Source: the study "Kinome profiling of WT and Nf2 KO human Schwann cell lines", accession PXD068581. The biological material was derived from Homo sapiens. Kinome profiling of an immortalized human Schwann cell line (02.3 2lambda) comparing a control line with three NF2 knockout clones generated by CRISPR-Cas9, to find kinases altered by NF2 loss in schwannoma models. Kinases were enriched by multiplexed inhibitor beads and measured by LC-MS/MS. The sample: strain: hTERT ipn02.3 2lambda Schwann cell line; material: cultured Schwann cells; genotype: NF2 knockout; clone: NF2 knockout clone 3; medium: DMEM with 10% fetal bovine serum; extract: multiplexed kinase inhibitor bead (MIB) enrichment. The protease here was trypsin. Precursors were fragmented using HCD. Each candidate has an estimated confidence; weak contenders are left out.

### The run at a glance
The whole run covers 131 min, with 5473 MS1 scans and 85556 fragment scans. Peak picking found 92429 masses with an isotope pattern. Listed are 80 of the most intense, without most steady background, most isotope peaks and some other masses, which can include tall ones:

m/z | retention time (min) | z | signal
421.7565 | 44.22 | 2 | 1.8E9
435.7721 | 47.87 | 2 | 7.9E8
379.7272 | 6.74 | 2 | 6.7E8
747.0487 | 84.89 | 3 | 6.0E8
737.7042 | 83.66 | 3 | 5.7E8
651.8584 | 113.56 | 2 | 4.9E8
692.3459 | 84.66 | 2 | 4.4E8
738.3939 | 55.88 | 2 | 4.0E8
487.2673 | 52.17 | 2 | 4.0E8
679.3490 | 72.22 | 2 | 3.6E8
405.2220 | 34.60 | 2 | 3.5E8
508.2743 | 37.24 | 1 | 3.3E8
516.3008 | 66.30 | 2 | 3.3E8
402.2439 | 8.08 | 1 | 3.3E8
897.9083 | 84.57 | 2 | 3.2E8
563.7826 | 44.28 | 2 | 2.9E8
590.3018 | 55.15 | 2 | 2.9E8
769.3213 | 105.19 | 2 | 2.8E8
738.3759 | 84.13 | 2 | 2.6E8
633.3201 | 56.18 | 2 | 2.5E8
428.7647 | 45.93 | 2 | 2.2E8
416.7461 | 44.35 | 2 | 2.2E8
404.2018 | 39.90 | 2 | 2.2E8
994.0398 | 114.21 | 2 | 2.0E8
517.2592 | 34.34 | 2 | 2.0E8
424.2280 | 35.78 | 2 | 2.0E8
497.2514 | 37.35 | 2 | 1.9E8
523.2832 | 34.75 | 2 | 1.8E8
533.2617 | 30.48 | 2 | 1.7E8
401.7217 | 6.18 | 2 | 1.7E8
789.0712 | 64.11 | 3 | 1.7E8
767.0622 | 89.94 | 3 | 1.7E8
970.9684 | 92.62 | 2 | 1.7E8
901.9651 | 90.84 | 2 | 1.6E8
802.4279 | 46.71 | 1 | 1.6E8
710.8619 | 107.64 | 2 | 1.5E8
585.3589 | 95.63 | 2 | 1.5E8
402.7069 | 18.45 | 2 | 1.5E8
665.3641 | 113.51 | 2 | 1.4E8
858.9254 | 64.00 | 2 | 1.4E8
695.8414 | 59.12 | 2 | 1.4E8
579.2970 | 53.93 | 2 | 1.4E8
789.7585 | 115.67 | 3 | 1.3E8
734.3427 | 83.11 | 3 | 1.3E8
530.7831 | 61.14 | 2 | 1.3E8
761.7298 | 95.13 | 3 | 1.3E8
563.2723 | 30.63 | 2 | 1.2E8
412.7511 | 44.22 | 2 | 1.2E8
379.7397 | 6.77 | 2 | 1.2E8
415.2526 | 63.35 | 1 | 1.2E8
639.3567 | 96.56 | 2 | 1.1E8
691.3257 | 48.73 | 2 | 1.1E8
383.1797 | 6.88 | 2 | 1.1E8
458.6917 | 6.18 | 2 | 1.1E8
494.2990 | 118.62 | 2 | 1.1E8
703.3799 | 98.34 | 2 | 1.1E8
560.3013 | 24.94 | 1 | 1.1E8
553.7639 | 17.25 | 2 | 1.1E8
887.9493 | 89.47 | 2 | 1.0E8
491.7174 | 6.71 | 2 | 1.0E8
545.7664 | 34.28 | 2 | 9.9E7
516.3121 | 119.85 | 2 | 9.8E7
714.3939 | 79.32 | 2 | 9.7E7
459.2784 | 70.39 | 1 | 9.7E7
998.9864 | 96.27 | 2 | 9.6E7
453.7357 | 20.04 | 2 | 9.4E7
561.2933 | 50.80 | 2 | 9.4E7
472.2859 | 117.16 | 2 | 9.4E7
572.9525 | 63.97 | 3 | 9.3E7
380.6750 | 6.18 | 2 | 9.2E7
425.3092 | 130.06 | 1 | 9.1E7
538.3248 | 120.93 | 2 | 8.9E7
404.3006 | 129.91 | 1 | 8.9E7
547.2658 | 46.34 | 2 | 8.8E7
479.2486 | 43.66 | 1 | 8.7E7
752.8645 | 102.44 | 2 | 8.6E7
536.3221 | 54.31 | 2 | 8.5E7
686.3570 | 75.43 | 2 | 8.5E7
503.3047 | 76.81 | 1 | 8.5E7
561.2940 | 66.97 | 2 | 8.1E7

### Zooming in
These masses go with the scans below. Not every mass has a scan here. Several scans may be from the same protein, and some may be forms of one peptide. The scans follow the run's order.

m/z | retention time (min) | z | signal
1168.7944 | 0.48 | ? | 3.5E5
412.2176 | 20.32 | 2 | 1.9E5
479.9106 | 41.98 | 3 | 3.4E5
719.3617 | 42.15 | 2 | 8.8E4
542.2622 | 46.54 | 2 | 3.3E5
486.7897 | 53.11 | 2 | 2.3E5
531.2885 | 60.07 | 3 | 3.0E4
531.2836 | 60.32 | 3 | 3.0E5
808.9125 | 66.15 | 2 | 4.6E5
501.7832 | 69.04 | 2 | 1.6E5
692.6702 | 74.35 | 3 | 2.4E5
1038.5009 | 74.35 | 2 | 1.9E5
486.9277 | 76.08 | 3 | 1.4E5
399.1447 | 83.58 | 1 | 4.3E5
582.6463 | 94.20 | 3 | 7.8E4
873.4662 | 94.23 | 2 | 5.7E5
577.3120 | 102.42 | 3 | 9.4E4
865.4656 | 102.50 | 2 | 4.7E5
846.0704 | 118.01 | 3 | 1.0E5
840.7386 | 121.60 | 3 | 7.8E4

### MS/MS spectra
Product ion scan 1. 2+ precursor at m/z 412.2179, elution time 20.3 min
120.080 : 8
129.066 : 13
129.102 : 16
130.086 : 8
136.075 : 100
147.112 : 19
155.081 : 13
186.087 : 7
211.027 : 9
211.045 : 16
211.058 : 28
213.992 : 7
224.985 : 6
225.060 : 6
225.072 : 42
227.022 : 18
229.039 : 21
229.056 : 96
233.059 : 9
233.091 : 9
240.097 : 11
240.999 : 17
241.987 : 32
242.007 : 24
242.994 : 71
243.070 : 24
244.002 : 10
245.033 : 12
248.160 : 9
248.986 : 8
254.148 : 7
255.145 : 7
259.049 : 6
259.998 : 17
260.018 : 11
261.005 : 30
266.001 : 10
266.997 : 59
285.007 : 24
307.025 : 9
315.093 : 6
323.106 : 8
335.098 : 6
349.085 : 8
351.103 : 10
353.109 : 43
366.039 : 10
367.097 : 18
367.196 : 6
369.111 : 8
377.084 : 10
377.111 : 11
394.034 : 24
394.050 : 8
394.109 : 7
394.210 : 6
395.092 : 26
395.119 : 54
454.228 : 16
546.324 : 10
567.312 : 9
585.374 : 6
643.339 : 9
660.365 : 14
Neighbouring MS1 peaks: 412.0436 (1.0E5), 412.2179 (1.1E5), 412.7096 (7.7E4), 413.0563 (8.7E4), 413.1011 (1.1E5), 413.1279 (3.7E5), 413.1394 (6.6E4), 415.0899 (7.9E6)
Suggested sequence: YNANLTK
Chance of being right: 90%
Annotation:
y1 +K	147.11
y2 +T	248.16
y5 +ANL	546.32
y6 +N	660.37
y1-H2O	129.10
y1-NH3	130.09
y6-NH3	643.34
Imm-Y	136.08

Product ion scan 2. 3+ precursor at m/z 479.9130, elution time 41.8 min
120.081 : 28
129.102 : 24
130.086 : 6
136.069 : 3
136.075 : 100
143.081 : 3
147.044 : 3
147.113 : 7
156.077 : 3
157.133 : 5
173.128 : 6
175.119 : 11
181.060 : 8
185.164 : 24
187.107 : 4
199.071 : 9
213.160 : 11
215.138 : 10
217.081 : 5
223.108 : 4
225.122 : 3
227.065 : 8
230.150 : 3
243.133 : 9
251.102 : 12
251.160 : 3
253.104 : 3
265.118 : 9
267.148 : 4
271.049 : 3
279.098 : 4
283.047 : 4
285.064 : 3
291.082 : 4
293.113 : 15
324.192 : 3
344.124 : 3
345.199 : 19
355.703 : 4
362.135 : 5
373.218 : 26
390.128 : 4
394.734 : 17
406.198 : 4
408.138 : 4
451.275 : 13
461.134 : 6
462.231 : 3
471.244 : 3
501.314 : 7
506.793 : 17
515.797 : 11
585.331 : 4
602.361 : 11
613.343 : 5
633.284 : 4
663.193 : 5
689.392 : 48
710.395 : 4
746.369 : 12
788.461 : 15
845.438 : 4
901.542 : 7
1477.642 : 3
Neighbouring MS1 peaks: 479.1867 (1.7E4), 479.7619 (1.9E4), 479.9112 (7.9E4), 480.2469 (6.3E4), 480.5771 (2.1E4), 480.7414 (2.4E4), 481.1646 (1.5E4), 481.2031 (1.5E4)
Suggested sequence: EDYELVSTKPTR
Chance of being right: 99%
Annotation:
y1 +R	175.12
y3 +PT	373.22
y4 +K	501.31
y4++	251.16
y5 +T	602.36
y6 +S	689.39
y6++	345.20
y7 +V	788.46
y7++	394.73
y8 +L	901.54
y8++	451.28
y9++ +E	515.80
b3 +EDY	408.14
y5-NH3	585.33
y9-H2O++	506.79
b2-H2O	227.07
b3-H2O	390.13
a2	217.08
LV-CO internal	185.16
VS internal	187.11
LV internal	213.16
EL-CO internal	215.14
EL-H2O internal	225.12
TK internal	230.15
EL internal	243.13
DY-CO internal	251.10
YE-CO internal	265.12
DY internal	279.10
YE internal	293.11
YEL internal	406.20
Imm-Y	136.08

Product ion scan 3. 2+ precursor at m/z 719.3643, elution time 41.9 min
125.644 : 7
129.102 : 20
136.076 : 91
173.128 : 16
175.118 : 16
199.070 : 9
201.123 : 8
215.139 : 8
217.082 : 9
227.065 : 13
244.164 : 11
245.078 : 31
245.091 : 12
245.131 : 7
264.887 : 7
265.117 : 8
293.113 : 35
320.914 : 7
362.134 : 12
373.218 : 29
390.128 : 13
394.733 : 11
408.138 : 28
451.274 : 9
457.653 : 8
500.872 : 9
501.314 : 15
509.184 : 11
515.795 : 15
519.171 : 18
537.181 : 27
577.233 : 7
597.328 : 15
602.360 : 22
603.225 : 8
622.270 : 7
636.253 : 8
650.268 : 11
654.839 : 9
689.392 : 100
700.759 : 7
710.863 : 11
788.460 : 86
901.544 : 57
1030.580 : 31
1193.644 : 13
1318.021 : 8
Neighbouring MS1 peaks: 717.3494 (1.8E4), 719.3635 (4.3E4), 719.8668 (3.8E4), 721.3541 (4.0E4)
The same neutral mass as scan 2, in a different charge state and at about the same time. Shared peaks include scan 2's y4, y5, y6, y7, y7++, y8, y8++ and y9++.
Suggested sequence: EDYELVSTKPTR
Chance of being right: 99%
Annotation:
y1 +R	175.12
y3 +PT	373.22
y4 +K	501.31
y5 +T	602.36
y6 +S	689.39
y7 +V	788.46
y7++	394.73
y8 +L	901.54
y8++	451.27
y9 +E	1030.58
y9++	515.80
y10 +Y	1193.64
y10++	597.33
y11++ +D	654.84
b2 +ED	245.08
b3 +Y	408.14
b4 +E	537.18
b5 +L	650.27
b2-H2O	227.07
b3-H2O	390.13
b4-H2O	519.17
a2	217.08
a4	509.18
a5	622.27
YE-CO internal	265.12
YE internal	293.11
Imm-Y	136.08

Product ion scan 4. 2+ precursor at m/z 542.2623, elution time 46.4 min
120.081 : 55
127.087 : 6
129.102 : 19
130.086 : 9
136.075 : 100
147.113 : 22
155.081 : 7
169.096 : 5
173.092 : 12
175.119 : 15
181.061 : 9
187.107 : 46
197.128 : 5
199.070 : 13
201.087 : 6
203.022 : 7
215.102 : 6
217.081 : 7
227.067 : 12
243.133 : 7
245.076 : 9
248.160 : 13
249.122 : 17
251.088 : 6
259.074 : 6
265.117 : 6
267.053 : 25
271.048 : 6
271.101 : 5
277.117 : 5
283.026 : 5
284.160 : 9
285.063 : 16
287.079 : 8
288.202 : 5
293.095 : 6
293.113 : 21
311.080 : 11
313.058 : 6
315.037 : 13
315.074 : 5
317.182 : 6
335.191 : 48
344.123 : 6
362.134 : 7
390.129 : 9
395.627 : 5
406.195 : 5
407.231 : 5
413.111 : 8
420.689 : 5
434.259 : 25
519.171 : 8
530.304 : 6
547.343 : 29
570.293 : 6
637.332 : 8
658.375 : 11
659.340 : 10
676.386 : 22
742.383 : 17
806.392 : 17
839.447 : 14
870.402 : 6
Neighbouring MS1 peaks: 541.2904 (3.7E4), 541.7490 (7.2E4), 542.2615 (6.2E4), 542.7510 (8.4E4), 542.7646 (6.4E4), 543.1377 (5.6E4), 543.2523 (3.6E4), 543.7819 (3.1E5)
Relative to scan 3, the neutral mass is about 354.20 Da lighter. Shared peaks include that scan's b2. Moved by the same mass: that scan's y4 to 147.11 (y1 here), y5 to 248.16 (y2 here), y6 to 335.19 (y3 here), y7 to 434.26 (y4 here), y8 to 547.34 (y5 here).
Suggested sequence: EDYELVSTK
Chance of being right: 99%
Annotation:
y1 +K	147.11
y2 +T	248.16
y3 +S	335.19
y4 +V	434.26
y5 +L	547.34
y6 +E	676.39
y7 +Y	839.45
b2 +ED	245.08
y1-H2O	129.10
y1-NH3	130.09
y3-H2O	317.18
y6-H2O	658.38
b2-H2O	227.07
b3-H2O	390.13
b4-H2O	519.17
a2	217.08
VS-H2O internal	169.10
VS internal	187.11
EL internal	243.13
YE-CO internal	265.12
YE internal	293.11
YEL internal	406.20
Imm-Y	136.08

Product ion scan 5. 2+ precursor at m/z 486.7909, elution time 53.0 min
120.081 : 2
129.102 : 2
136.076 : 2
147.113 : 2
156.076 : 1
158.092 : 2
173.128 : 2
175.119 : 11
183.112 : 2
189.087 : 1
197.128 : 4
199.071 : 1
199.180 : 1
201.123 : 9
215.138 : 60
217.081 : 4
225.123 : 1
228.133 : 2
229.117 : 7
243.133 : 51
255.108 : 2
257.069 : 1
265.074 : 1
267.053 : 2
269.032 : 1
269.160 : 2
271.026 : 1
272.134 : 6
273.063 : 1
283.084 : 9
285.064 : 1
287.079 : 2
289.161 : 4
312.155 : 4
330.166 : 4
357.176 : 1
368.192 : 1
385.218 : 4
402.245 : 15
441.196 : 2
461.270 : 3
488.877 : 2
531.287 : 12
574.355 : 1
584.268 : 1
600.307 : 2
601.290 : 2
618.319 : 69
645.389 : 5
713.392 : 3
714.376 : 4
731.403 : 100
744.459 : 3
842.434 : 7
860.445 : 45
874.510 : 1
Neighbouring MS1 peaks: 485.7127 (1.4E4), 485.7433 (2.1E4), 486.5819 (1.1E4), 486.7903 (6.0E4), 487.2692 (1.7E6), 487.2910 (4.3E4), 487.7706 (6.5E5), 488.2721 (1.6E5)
Suggested sequence: VEVALSNIK
Chance of being right: 90%
Annotation:
y1 +K	147.11
y4 +SNI	461.27
y5 +L	574.36
y6 +A	645.39
y7 +V	744.46
b2 +VE	229.12
y1-H2O	129.10
a2	201.12

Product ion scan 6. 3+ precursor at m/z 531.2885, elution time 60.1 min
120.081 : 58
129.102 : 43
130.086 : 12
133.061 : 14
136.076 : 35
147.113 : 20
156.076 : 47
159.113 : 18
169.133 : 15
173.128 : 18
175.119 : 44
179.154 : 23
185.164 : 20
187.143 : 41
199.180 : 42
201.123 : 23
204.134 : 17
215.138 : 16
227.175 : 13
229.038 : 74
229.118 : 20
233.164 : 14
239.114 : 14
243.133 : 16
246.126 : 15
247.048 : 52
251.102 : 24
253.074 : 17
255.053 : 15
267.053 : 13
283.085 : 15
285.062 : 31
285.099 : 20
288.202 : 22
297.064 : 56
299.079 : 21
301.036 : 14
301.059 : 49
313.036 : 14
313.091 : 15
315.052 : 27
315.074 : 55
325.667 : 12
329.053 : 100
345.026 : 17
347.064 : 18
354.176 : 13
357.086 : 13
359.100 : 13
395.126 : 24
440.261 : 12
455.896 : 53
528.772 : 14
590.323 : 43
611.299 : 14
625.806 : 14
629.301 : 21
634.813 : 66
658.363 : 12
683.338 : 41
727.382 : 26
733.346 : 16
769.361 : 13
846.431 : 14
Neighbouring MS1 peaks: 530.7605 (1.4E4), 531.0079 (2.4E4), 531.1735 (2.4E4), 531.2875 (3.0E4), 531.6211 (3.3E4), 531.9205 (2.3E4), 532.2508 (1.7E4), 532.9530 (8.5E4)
Suggested sequence: LLPPDESLHSLQSR
Chance of being right: 75%
Runners-up: anything else (25%)
Annotation:
y1 +R	175.12
y5	590.32
y6 +H	727.38
y9++ +ESL	528.77
y11++ +PD	634.81
y12++ +P	683.34
y12+++	455.90
b2 +LL	227.18
y11-H2O++	625.81
a2	199.18

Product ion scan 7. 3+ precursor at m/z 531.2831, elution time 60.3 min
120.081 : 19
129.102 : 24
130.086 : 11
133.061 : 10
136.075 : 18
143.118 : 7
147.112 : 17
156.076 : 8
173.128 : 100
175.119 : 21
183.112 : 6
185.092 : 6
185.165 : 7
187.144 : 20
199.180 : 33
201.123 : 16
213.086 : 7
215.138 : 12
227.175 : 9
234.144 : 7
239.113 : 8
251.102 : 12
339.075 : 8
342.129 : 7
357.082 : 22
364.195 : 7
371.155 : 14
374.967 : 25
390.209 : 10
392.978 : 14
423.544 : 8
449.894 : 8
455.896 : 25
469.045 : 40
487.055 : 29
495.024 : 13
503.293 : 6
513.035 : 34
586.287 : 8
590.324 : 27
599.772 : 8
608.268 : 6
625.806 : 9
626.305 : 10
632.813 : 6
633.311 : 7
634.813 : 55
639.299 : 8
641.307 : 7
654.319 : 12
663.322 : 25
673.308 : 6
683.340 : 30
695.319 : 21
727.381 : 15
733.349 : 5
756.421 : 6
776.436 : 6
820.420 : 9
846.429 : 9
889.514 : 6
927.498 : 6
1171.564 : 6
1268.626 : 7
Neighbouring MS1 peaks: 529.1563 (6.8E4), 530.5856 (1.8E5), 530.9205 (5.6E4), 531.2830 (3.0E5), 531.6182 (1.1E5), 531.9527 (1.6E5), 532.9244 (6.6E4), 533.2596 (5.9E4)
Suggested sequence: LLPPDESLHSLQSR
Chance of being right: 99%
Annotation:
y1 +R	175.12
y3 +QS	390.21
y4 +L	503.29
y5 +S	590.32
y6 +H	727.38
y6++	364.20
y8 +SL	927.50
y10 +DE	1171.56
y10++	586.29
y11 +P	1268.63
y11++	634.81
y11+++	423.54
y12++ +P	683.34
y12+++	455.90
b2 +LL	227.18
y11-H2O++	625.81
y11-NH3++	626.31
a2	199.18
PDE internal	342.13
PPDESL internal	639.30

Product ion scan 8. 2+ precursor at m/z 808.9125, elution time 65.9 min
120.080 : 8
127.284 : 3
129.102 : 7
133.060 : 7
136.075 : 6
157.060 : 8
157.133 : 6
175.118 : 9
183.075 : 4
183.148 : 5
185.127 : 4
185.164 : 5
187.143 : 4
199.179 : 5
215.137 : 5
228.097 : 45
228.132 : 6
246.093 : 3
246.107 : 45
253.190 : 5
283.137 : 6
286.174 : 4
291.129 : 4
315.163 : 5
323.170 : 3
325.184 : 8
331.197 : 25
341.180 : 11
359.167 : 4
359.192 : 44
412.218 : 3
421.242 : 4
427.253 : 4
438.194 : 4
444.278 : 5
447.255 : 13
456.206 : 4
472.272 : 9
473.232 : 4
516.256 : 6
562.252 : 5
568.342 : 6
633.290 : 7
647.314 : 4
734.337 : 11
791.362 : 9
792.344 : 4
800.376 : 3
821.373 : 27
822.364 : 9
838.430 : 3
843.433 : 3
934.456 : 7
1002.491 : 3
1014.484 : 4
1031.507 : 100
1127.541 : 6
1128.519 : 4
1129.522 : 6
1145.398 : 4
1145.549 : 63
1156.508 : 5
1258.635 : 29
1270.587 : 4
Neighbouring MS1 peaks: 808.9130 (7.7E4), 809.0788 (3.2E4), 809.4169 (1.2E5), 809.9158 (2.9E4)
Suggested sequence: SSAIINPLSTAGNSER
Chance of being right: 99%
Annotation:
y1 +R	175.12
y5	562.25
y6 +A	633.29
y7 +T	734.34
y8 +S	821.37
y9 +L	934.46
y10 +P	1031.51
y10++	516.26
y11 +N	1145.55
y12 +I	1258.64
b3 +SSA	246.11
b4 +I	359.19
b5 +I	472.27
y10-NH3	1014.48
y11-H2O	1127.54
y11-NH3	1128.52
b2-H2O	157.06
b3-H2O	228.10
b4-H2O	341.18
a4	331.20
a5	444.28
AI-CO internal	157.13
AI internal	185.13
IN internal	228.13
INP internal	325.18
NPLS internal	412.22

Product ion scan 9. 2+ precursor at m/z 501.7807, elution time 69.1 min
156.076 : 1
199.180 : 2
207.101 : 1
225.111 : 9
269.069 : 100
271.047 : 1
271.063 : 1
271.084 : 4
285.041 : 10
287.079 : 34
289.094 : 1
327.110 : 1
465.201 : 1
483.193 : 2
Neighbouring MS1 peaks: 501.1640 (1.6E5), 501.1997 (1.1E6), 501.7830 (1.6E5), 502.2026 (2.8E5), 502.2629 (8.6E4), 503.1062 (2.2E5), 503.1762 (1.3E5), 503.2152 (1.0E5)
Suggested sequence: QSLDALLSR
Chance of being right: 35%
Runners-up: anything else (65%)
Annotation: no ion series assigned

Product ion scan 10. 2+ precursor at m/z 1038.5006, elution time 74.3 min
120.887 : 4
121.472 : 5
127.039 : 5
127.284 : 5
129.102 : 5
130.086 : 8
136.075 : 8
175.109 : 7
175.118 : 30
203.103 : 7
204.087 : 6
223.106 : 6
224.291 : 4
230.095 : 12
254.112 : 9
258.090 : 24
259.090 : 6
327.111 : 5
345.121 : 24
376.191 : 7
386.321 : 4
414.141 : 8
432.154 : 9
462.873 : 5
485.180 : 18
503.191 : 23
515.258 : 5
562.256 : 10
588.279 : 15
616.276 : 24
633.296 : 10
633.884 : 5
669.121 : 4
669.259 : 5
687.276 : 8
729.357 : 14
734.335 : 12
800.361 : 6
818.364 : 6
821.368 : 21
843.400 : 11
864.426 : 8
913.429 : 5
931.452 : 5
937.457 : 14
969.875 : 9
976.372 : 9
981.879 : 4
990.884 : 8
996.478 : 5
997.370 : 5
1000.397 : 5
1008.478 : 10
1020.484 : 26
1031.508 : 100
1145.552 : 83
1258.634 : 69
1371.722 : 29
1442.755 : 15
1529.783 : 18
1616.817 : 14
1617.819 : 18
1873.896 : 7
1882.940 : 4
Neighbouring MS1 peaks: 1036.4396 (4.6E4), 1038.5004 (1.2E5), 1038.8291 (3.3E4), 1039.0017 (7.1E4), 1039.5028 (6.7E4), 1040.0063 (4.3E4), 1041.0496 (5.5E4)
Against scan 8, the neutral mass is about 459.18 Da heavier. The peaks in common include that scan's y1, y5, y6, y7, y8, y10, y11 and y12. Shifted by that mass: scan 8's b4 to 818.36 (b8 here), b5 to 931.45 (b9 here).
Suggested sequence: TTPC[Carbamidomethyl]SSAIINPLSTAGNSER
Chance of being right: 99%
Annotation:
y1 +R	175.12
y5	562.26
y6 +A	633.30
y7 +T	734.34
y8 +S	821.37
y10 +PL	1031.51
y11 +N	1145.55
y12 +I	1258.63
y13 +I	1371.72
y14 +A	1442.76
y15 +S	1529.78
y16 +S	1616.82
y18 +PC[Carbamidomethyl]	1873.90
y18++	937.46
b2 +TT	203.10
b8	818.36
b9 +I	931.45
y6-NH3	616.28
b7-H2O	687.28
b8-H2O	800.36
b9-H2O	913.43
a2	175.11
PC[Carbamidomethyl]-CO internal	230.10
PC[Carbamidomethyl] internal	258.09
PC[Carbamidomethyl]S-H2O internal	327.11
PC[Carbamidomethyl]S internal	345.12
PC[Carbamidomethyl]SS internal	432.15
PC[Carbamidomethyl]SSA internal	503.19
y16 13C	1617.82

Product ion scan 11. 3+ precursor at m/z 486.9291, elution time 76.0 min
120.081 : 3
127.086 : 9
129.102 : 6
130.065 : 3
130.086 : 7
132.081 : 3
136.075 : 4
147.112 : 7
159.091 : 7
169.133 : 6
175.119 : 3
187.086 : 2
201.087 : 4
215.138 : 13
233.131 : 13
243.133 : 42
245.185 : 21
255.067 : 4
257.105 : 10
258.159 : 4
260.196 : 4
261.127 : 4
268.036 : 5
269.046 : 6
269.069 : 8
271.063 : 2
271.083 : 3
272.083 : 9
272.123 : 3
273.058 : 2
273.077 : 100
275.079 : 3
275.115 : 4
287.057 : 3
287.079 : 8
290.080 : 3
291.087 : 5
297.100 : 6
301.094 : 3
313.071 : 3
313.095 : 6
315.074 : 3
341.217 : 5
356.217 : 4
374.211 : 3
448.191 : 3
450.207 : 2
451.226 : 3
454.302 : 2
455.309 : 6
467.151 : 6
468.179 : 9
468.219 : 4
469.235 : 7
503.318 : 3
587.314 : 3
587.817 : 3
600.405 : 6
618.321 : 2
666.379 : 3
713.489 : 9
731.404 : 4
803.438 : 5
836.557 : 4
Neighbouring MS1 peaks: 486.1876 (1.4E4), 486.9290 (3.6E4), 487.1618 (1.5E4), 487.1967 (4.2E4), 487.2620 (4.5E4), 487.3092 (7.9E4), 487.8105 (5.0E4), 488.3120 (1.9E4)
Suggested sequence: VWAEAVHYVSGLK
Chance of being right: 90%
Annotation:
y1 +K	147.11
y2 +L	260.20
y5 +VSG	503.32
y6 +Y	666.38
y7 +H	803.44
y11++	587.31
y1-H2O	129.10
y1-NH3	130.09
b4-H2O	468.22
a2	258.16
Imm-Y	136.08
Imm-W	159.09
y11++ 13C	587.82

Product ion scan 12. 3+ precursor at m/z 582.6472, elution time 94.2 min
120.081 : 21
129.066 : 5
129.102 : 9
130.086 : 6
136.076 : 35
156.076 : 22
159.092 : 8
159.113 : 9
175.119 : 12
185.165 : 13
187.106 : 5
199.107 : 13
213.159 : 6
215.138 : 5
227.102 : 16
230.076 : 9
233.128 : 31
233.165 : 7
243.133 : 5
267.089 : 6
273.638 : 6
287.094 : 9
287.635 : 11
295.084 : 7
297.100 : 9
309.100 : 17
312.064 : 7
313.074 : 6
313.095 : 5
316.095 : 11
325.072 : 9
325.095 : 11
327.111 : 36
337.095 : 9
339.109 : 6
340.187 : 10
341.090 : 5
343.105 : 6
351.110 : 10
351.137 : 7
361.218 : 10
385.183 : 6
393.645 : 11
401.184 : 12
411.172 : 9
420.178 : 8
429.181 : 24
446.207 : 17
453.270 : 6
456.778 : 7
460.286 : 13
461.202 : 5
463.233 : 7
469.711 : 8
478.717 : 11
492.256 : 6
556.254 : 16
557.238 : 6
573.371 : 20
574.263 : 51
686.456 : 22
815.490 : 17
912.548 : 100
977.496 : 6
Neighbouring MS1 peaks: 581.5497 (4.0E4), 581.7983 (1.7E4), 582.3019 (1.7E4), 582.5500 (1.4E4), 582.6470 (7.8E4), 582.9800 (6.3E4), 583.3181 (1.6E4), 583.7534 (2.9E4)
Suggested sequence: QM[Oxidation]GLQPYPEILVVSR
Chance of being right: 99%
Annotation:
y1 +R	175.12
y3 +VS	361.22
y4 +V	460.29
y5 +L	573.37
y6 +I	686.46
y7 +E	815.49
y8 +P	912.55
y8++	456.78
b4	446.21
b5 +Q	574.26
b3-NH3	316.10
b4-NH3	429.18
b5-H2O	556.25
b5-NH3	557.24
VS-CO internal	159.11
LV-CO internal	185.17
VS internal	187.11
PE-CO internal	199.11
LV internal	213.16
EI-CO internal	215.14
PE internal	227.10
EI internal	243.13
PEI internal	340.19
PEIL internal	453.27
Imm-Y	136.08

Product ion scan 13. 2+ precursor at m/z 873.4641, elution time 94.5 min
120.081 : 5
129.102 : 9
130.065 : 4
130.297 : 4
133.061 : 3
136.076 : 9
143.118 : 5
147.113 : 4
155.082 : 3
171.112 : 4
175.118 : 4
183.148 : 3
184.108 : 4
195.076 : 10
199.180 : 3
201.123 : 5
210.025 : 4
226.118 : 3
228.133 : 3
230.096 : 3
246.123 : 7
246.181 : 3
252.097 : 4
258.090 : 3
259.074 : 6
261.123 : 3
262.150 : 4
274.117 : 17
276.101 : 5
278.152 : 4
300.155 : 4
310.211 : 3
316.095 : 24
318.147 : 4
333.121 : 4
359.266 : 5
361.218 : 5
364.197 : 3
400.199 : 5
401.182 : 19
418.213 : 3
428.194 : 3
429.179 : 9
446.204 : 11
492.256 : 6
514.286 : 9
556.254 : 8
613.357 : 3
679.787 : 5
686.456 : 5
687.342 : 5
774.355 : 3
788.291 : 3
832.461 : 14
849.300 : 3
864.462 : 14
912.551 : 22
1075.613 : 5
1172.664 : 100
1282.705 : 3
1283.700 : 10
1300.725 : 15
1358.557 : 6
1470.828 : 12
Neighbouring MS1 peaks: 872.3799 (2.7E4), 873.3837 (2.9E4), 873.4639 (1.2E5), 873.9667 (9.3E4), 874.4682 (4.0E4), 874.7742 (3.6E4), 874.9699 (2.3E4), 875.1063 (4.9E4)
Same neutral mass as scan 12, in a different charge state and at about the same time. Shared peaks include scan 12's b4, y1, y3, y6 and y8.
Suggested sequence: QM[Oxidation]GLQPYPEILVVSR
Chance of being right: 99%
Annotation:
y1 +R	175.12
y2 +S	262.15
y3 +V	361.22
y6 +ILV	686.46
y8 +PE	912.55
y9 +Y	1075.61
y10 +P	1172.66
y11 +Q	1300.73
y13 +GL	1470.83
b2 +QM[Oxidation]	276.10
b3 +G	333.12
b4 +L	446.20
y11-H2O	1282.71
y11-NH3	1283.70
b2-H2O	258.09
b2-NH3	259.07
b3-NH3	316.10
b4-H2O	428.19
b4-NH3	429.18
b5-H2O	556.25
a4	418.21
parent-H2O++	864.46
GL-CO internal	143.12
GL internal	171.11
QP internal	226.12
PY internal	261.12
M[Oxidation]GL internal	318.15
Imm-Y	136.08

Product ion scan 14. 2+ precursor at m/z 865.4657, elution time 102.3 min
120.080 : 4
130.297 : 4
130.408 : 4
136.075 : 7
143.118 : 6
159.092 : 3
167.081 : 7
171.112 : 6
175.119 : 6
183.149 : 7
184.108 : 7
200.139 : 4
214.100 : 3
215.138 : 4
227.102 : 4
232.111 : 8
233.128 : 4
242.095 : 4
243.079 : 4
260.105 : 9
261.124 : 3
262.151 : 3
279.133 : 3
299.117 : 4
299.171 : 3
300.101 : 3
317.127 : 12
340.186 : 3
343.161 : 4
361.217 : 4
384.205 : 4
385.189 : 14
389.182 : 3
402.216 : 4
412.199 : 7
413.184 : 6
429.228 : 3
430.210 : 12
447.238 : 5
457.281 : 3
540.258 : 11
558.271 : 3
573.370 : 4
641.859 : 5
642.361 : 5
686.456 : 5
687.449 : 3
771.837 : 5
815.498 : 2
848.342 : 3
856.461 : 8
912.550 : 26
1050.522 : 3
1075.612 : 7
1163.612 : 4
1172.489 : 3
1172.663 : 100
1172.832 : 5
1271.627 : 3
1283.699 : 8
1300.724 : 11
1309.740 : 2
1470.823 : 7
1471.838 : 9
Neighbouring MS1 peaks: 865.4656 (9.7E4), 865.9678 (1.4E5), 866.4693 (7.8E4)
Relative to scan 13, the neutral mass is about 16.00 Da lighter. Recurring here: that scan's y2, y3, y6, y8, y9, y10, y11 and y13. Shifted by that mass: that scan's b2 to 260.11, b3 to 317.13, b4 to 430.21.
Suggested sequence: QMGLQPYPEILVVSR
Chance of being right: 99%
Annotation:
y1 +R	175.12
y2 +S	262.15
y3 +V	361.22
y5 +LV	573.37
y6 +I	686.46
y7 +E	815.50
y8 +P	912.55
y9 +Y	1075.61
y10 +P	1172.66
y11 +Q	1300.72
y13 +GL	1470.82
b2 +QM	260.11
b3 +G	317.13
b4 +L	430.21
b5 +Q	558.27
y11-NH3	1283.70
y11-H2O++	641.86
b2-H2O	242.10
b2-NH3	243.08
b3-H2O	299.12
b3-NH3	300.10
b4-H2O	412.20
b4-NH3	413.18
b5-H2O	540.26
a2	232.11
a4	402.22
parent-H2O++	856.46
GL-CO internal	143.12
GL internal	171.11
PE internal	227.10
PY-CO internal	233.13
PY internal	261.12
GLQ internal	299.17
PEI internal	340.19
QPY internal	389.18
Imm-Y	136.08
y11-H2O++ 13C	642.36
y13 13C	1471.84

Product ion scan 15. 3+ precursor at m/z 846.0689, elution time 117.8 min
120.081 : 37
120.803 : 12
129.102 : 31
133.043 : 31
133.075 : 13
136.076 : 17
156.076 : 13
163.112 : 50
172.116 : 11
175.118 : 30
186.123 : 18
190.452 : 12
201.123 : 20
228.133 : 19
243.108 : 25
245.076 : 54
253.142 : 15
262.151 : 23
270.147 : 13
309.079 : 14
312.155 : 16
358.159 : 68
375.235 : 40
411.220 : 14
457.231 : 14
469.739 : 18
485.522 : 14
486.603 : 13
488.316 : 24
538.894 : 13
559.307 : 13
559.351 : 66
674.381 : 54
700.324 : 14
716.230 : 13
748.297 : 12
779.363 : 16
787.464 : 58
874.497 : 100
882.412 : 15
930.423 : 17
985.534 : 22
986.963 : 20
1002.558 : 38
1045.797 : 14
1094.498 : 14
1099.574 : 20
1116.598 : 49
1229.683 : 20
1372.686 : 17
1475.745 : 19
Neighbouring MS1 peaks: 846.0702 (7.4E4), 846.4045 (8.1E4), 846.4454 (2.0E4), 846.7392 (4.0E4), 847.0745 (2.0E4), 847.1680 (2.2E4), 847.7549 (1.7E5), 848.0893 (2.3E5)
Suggested sequence: EDIVNQM[Oxidation]TEAC[Carbamidomethyl]LNQSLDALLSR
Chance of being right: 99%
Annotation:
y1 +R	175.12
y2 +S	262.15
y3 +L	375.24
y4 +L	488.32
y5 +A	559.35
y6 +D	674.38
y7 +L	787.46
y8 +S	874.50
y9 +Q	1002.56
y10 +N	1116.60
y11 +L	1229.68
b2 +ED	245.08
b3 +I	358.16
b4 +V	457.23
y9-NH3	985.53
y10-NH3	1099.57
y12-NH3	1372.69
SL internal	201.12
LN internal	228.13
NQ internal	243.11
Imm-C(cam)	133.04

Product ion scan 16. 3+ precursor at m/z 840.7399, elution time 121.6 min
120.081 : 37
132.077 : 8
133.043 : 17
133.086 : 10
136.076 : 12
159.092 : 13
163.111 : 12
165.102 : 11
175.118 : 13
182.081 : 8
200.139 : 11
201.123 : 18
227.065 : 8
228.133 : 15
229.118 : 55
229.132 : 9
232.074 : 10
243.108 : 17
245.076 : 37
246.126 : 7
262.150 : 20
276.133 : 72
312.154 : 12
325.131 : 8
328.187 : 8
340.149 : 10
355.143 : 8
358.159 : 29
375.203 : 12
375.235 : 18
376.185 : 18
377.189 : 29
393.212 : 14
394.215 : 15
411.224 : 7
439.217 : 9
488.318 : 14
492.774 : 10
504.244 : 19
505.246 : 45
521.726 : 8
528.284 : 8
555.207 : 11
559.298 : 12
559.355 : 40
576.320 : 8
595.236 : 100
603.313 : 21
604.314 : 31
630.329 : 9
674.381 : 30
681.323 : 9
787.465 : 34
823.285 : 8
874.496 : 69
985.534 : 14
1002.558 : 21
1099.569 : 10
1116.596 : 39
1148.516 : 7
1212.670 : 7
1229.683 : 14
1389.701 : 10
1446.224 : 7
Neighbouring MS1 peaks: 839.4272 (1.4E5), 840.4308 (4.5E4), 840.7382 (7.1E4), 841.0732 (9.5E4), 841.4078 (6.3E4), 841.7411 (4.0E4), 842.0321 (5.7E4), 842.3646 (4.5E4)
Relative to scan 15, this peptide measures about 15.99 Da lighter. Recurring here: scan 15's y4, y5, y6, y7, y8, y9, y10 and y11.
Suggested sequence: EDIVNQMTEAC[Carbamidomethyl]LNQSLDALLSR
Chance of being right: 99%
Annotation:
y1 +R	175.12
y2 +S	262.15
y3 +L	375.24
y4 +L	488.32
y5 +A	559.36
y6 +D	674.38
y7 +L	787.47
y8 +S	874.50
y9 +Q	1002.56
y10 +N	1116.60
y11 +L	1229.68
y12 +C[Carbamidomethyl]	1389.70
b2 +ED	245.08
b3 +I	358.16
y9-NH3	985.53
y9-H2O++	492.77
y10-NH3	1099.57
b2-H2O	227.07
b3-H2O	340.15
b4-H2O	439.22
b6-H2O	681.32
DIV internal	328.19
Imm-C(cam)	133.04

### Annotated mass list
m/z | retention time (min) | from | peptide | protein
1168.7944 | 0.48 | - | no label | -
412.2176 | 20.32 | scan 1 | YNANLTK | CHUK
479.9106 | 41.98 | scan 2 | EDYELVSTKPTR | RIPK2
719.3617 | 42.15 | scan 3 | EDYELVSTKPTR | RIPK2
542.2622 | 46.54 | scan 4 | EDYELVSTK | RIPK2
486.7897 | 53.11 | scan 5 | VEVALSNIK | CHUK
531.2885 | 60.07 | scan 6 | LLPPDESLHSLQSR (uncertain) | CHUK, if the peptide is right
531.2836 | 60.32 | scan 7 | LLPPDESLHSLQSR | CHUK
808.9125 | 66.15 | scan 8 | SSAIINPLSTAGNSER | RIPK2
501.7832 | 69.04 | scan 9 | QSLDALLSR (only a guess) | RIPK2, if the peptide is right
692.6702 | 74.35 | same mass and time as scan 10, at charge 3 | TTPC[Carbamidomethyl]SSAIINPLSTAGNSER | RIPK2
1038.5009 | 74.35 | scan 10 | TTPC[Carbamidomethyl]SSAIINPLSTAGNSER | RIPK2
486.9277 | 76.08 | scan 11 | VWAEAVHYVSGLK | CHUK
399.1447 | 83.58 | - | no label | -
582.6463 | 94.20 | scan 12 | QM[Oxidation]GLQPYPEILVVSR | RIPK2
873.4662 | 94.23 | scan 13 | QM[Oxidation]GLQPYPEILVVSR | RIPK2
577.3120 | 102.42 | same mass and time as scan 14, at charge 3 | QMGLQPYPEILVVSR | RIPK2
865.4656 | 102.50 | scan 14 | QMGLQPYPEILVVSR | RIPK2
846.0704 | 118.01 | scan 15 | EDIVNQM[Oxidation]TEAC[Carbamidomethyl]LNQSLDALLSR | RIPK2
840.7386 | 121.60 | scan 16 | EDIVNQMTEAC[Carbamidomethyl]LNQSLDALLSR | RIPK2

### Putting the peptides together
- Scans 1, 5, 7 and 11: 4 peptides of Inhibitor of nuclear factor kappa-B kinase subunit alpha (CHUK, O15111). These scans cover residues 327-340, 426-438, 458-464 and 625-633 of its 745 residues. Scan 6 may belong here too.
- Scans 2, 3, 4, 8, 10, 12, 13, 14, 15 and 16: 6 peptides of Receptor-interacting serine/threonine-protein kinase 2 (RIPK2, O43353). These scans cover residues 411-430, 445-466, 472-483 and 514-528 of its 540 residues. Scan 9 may belong here too.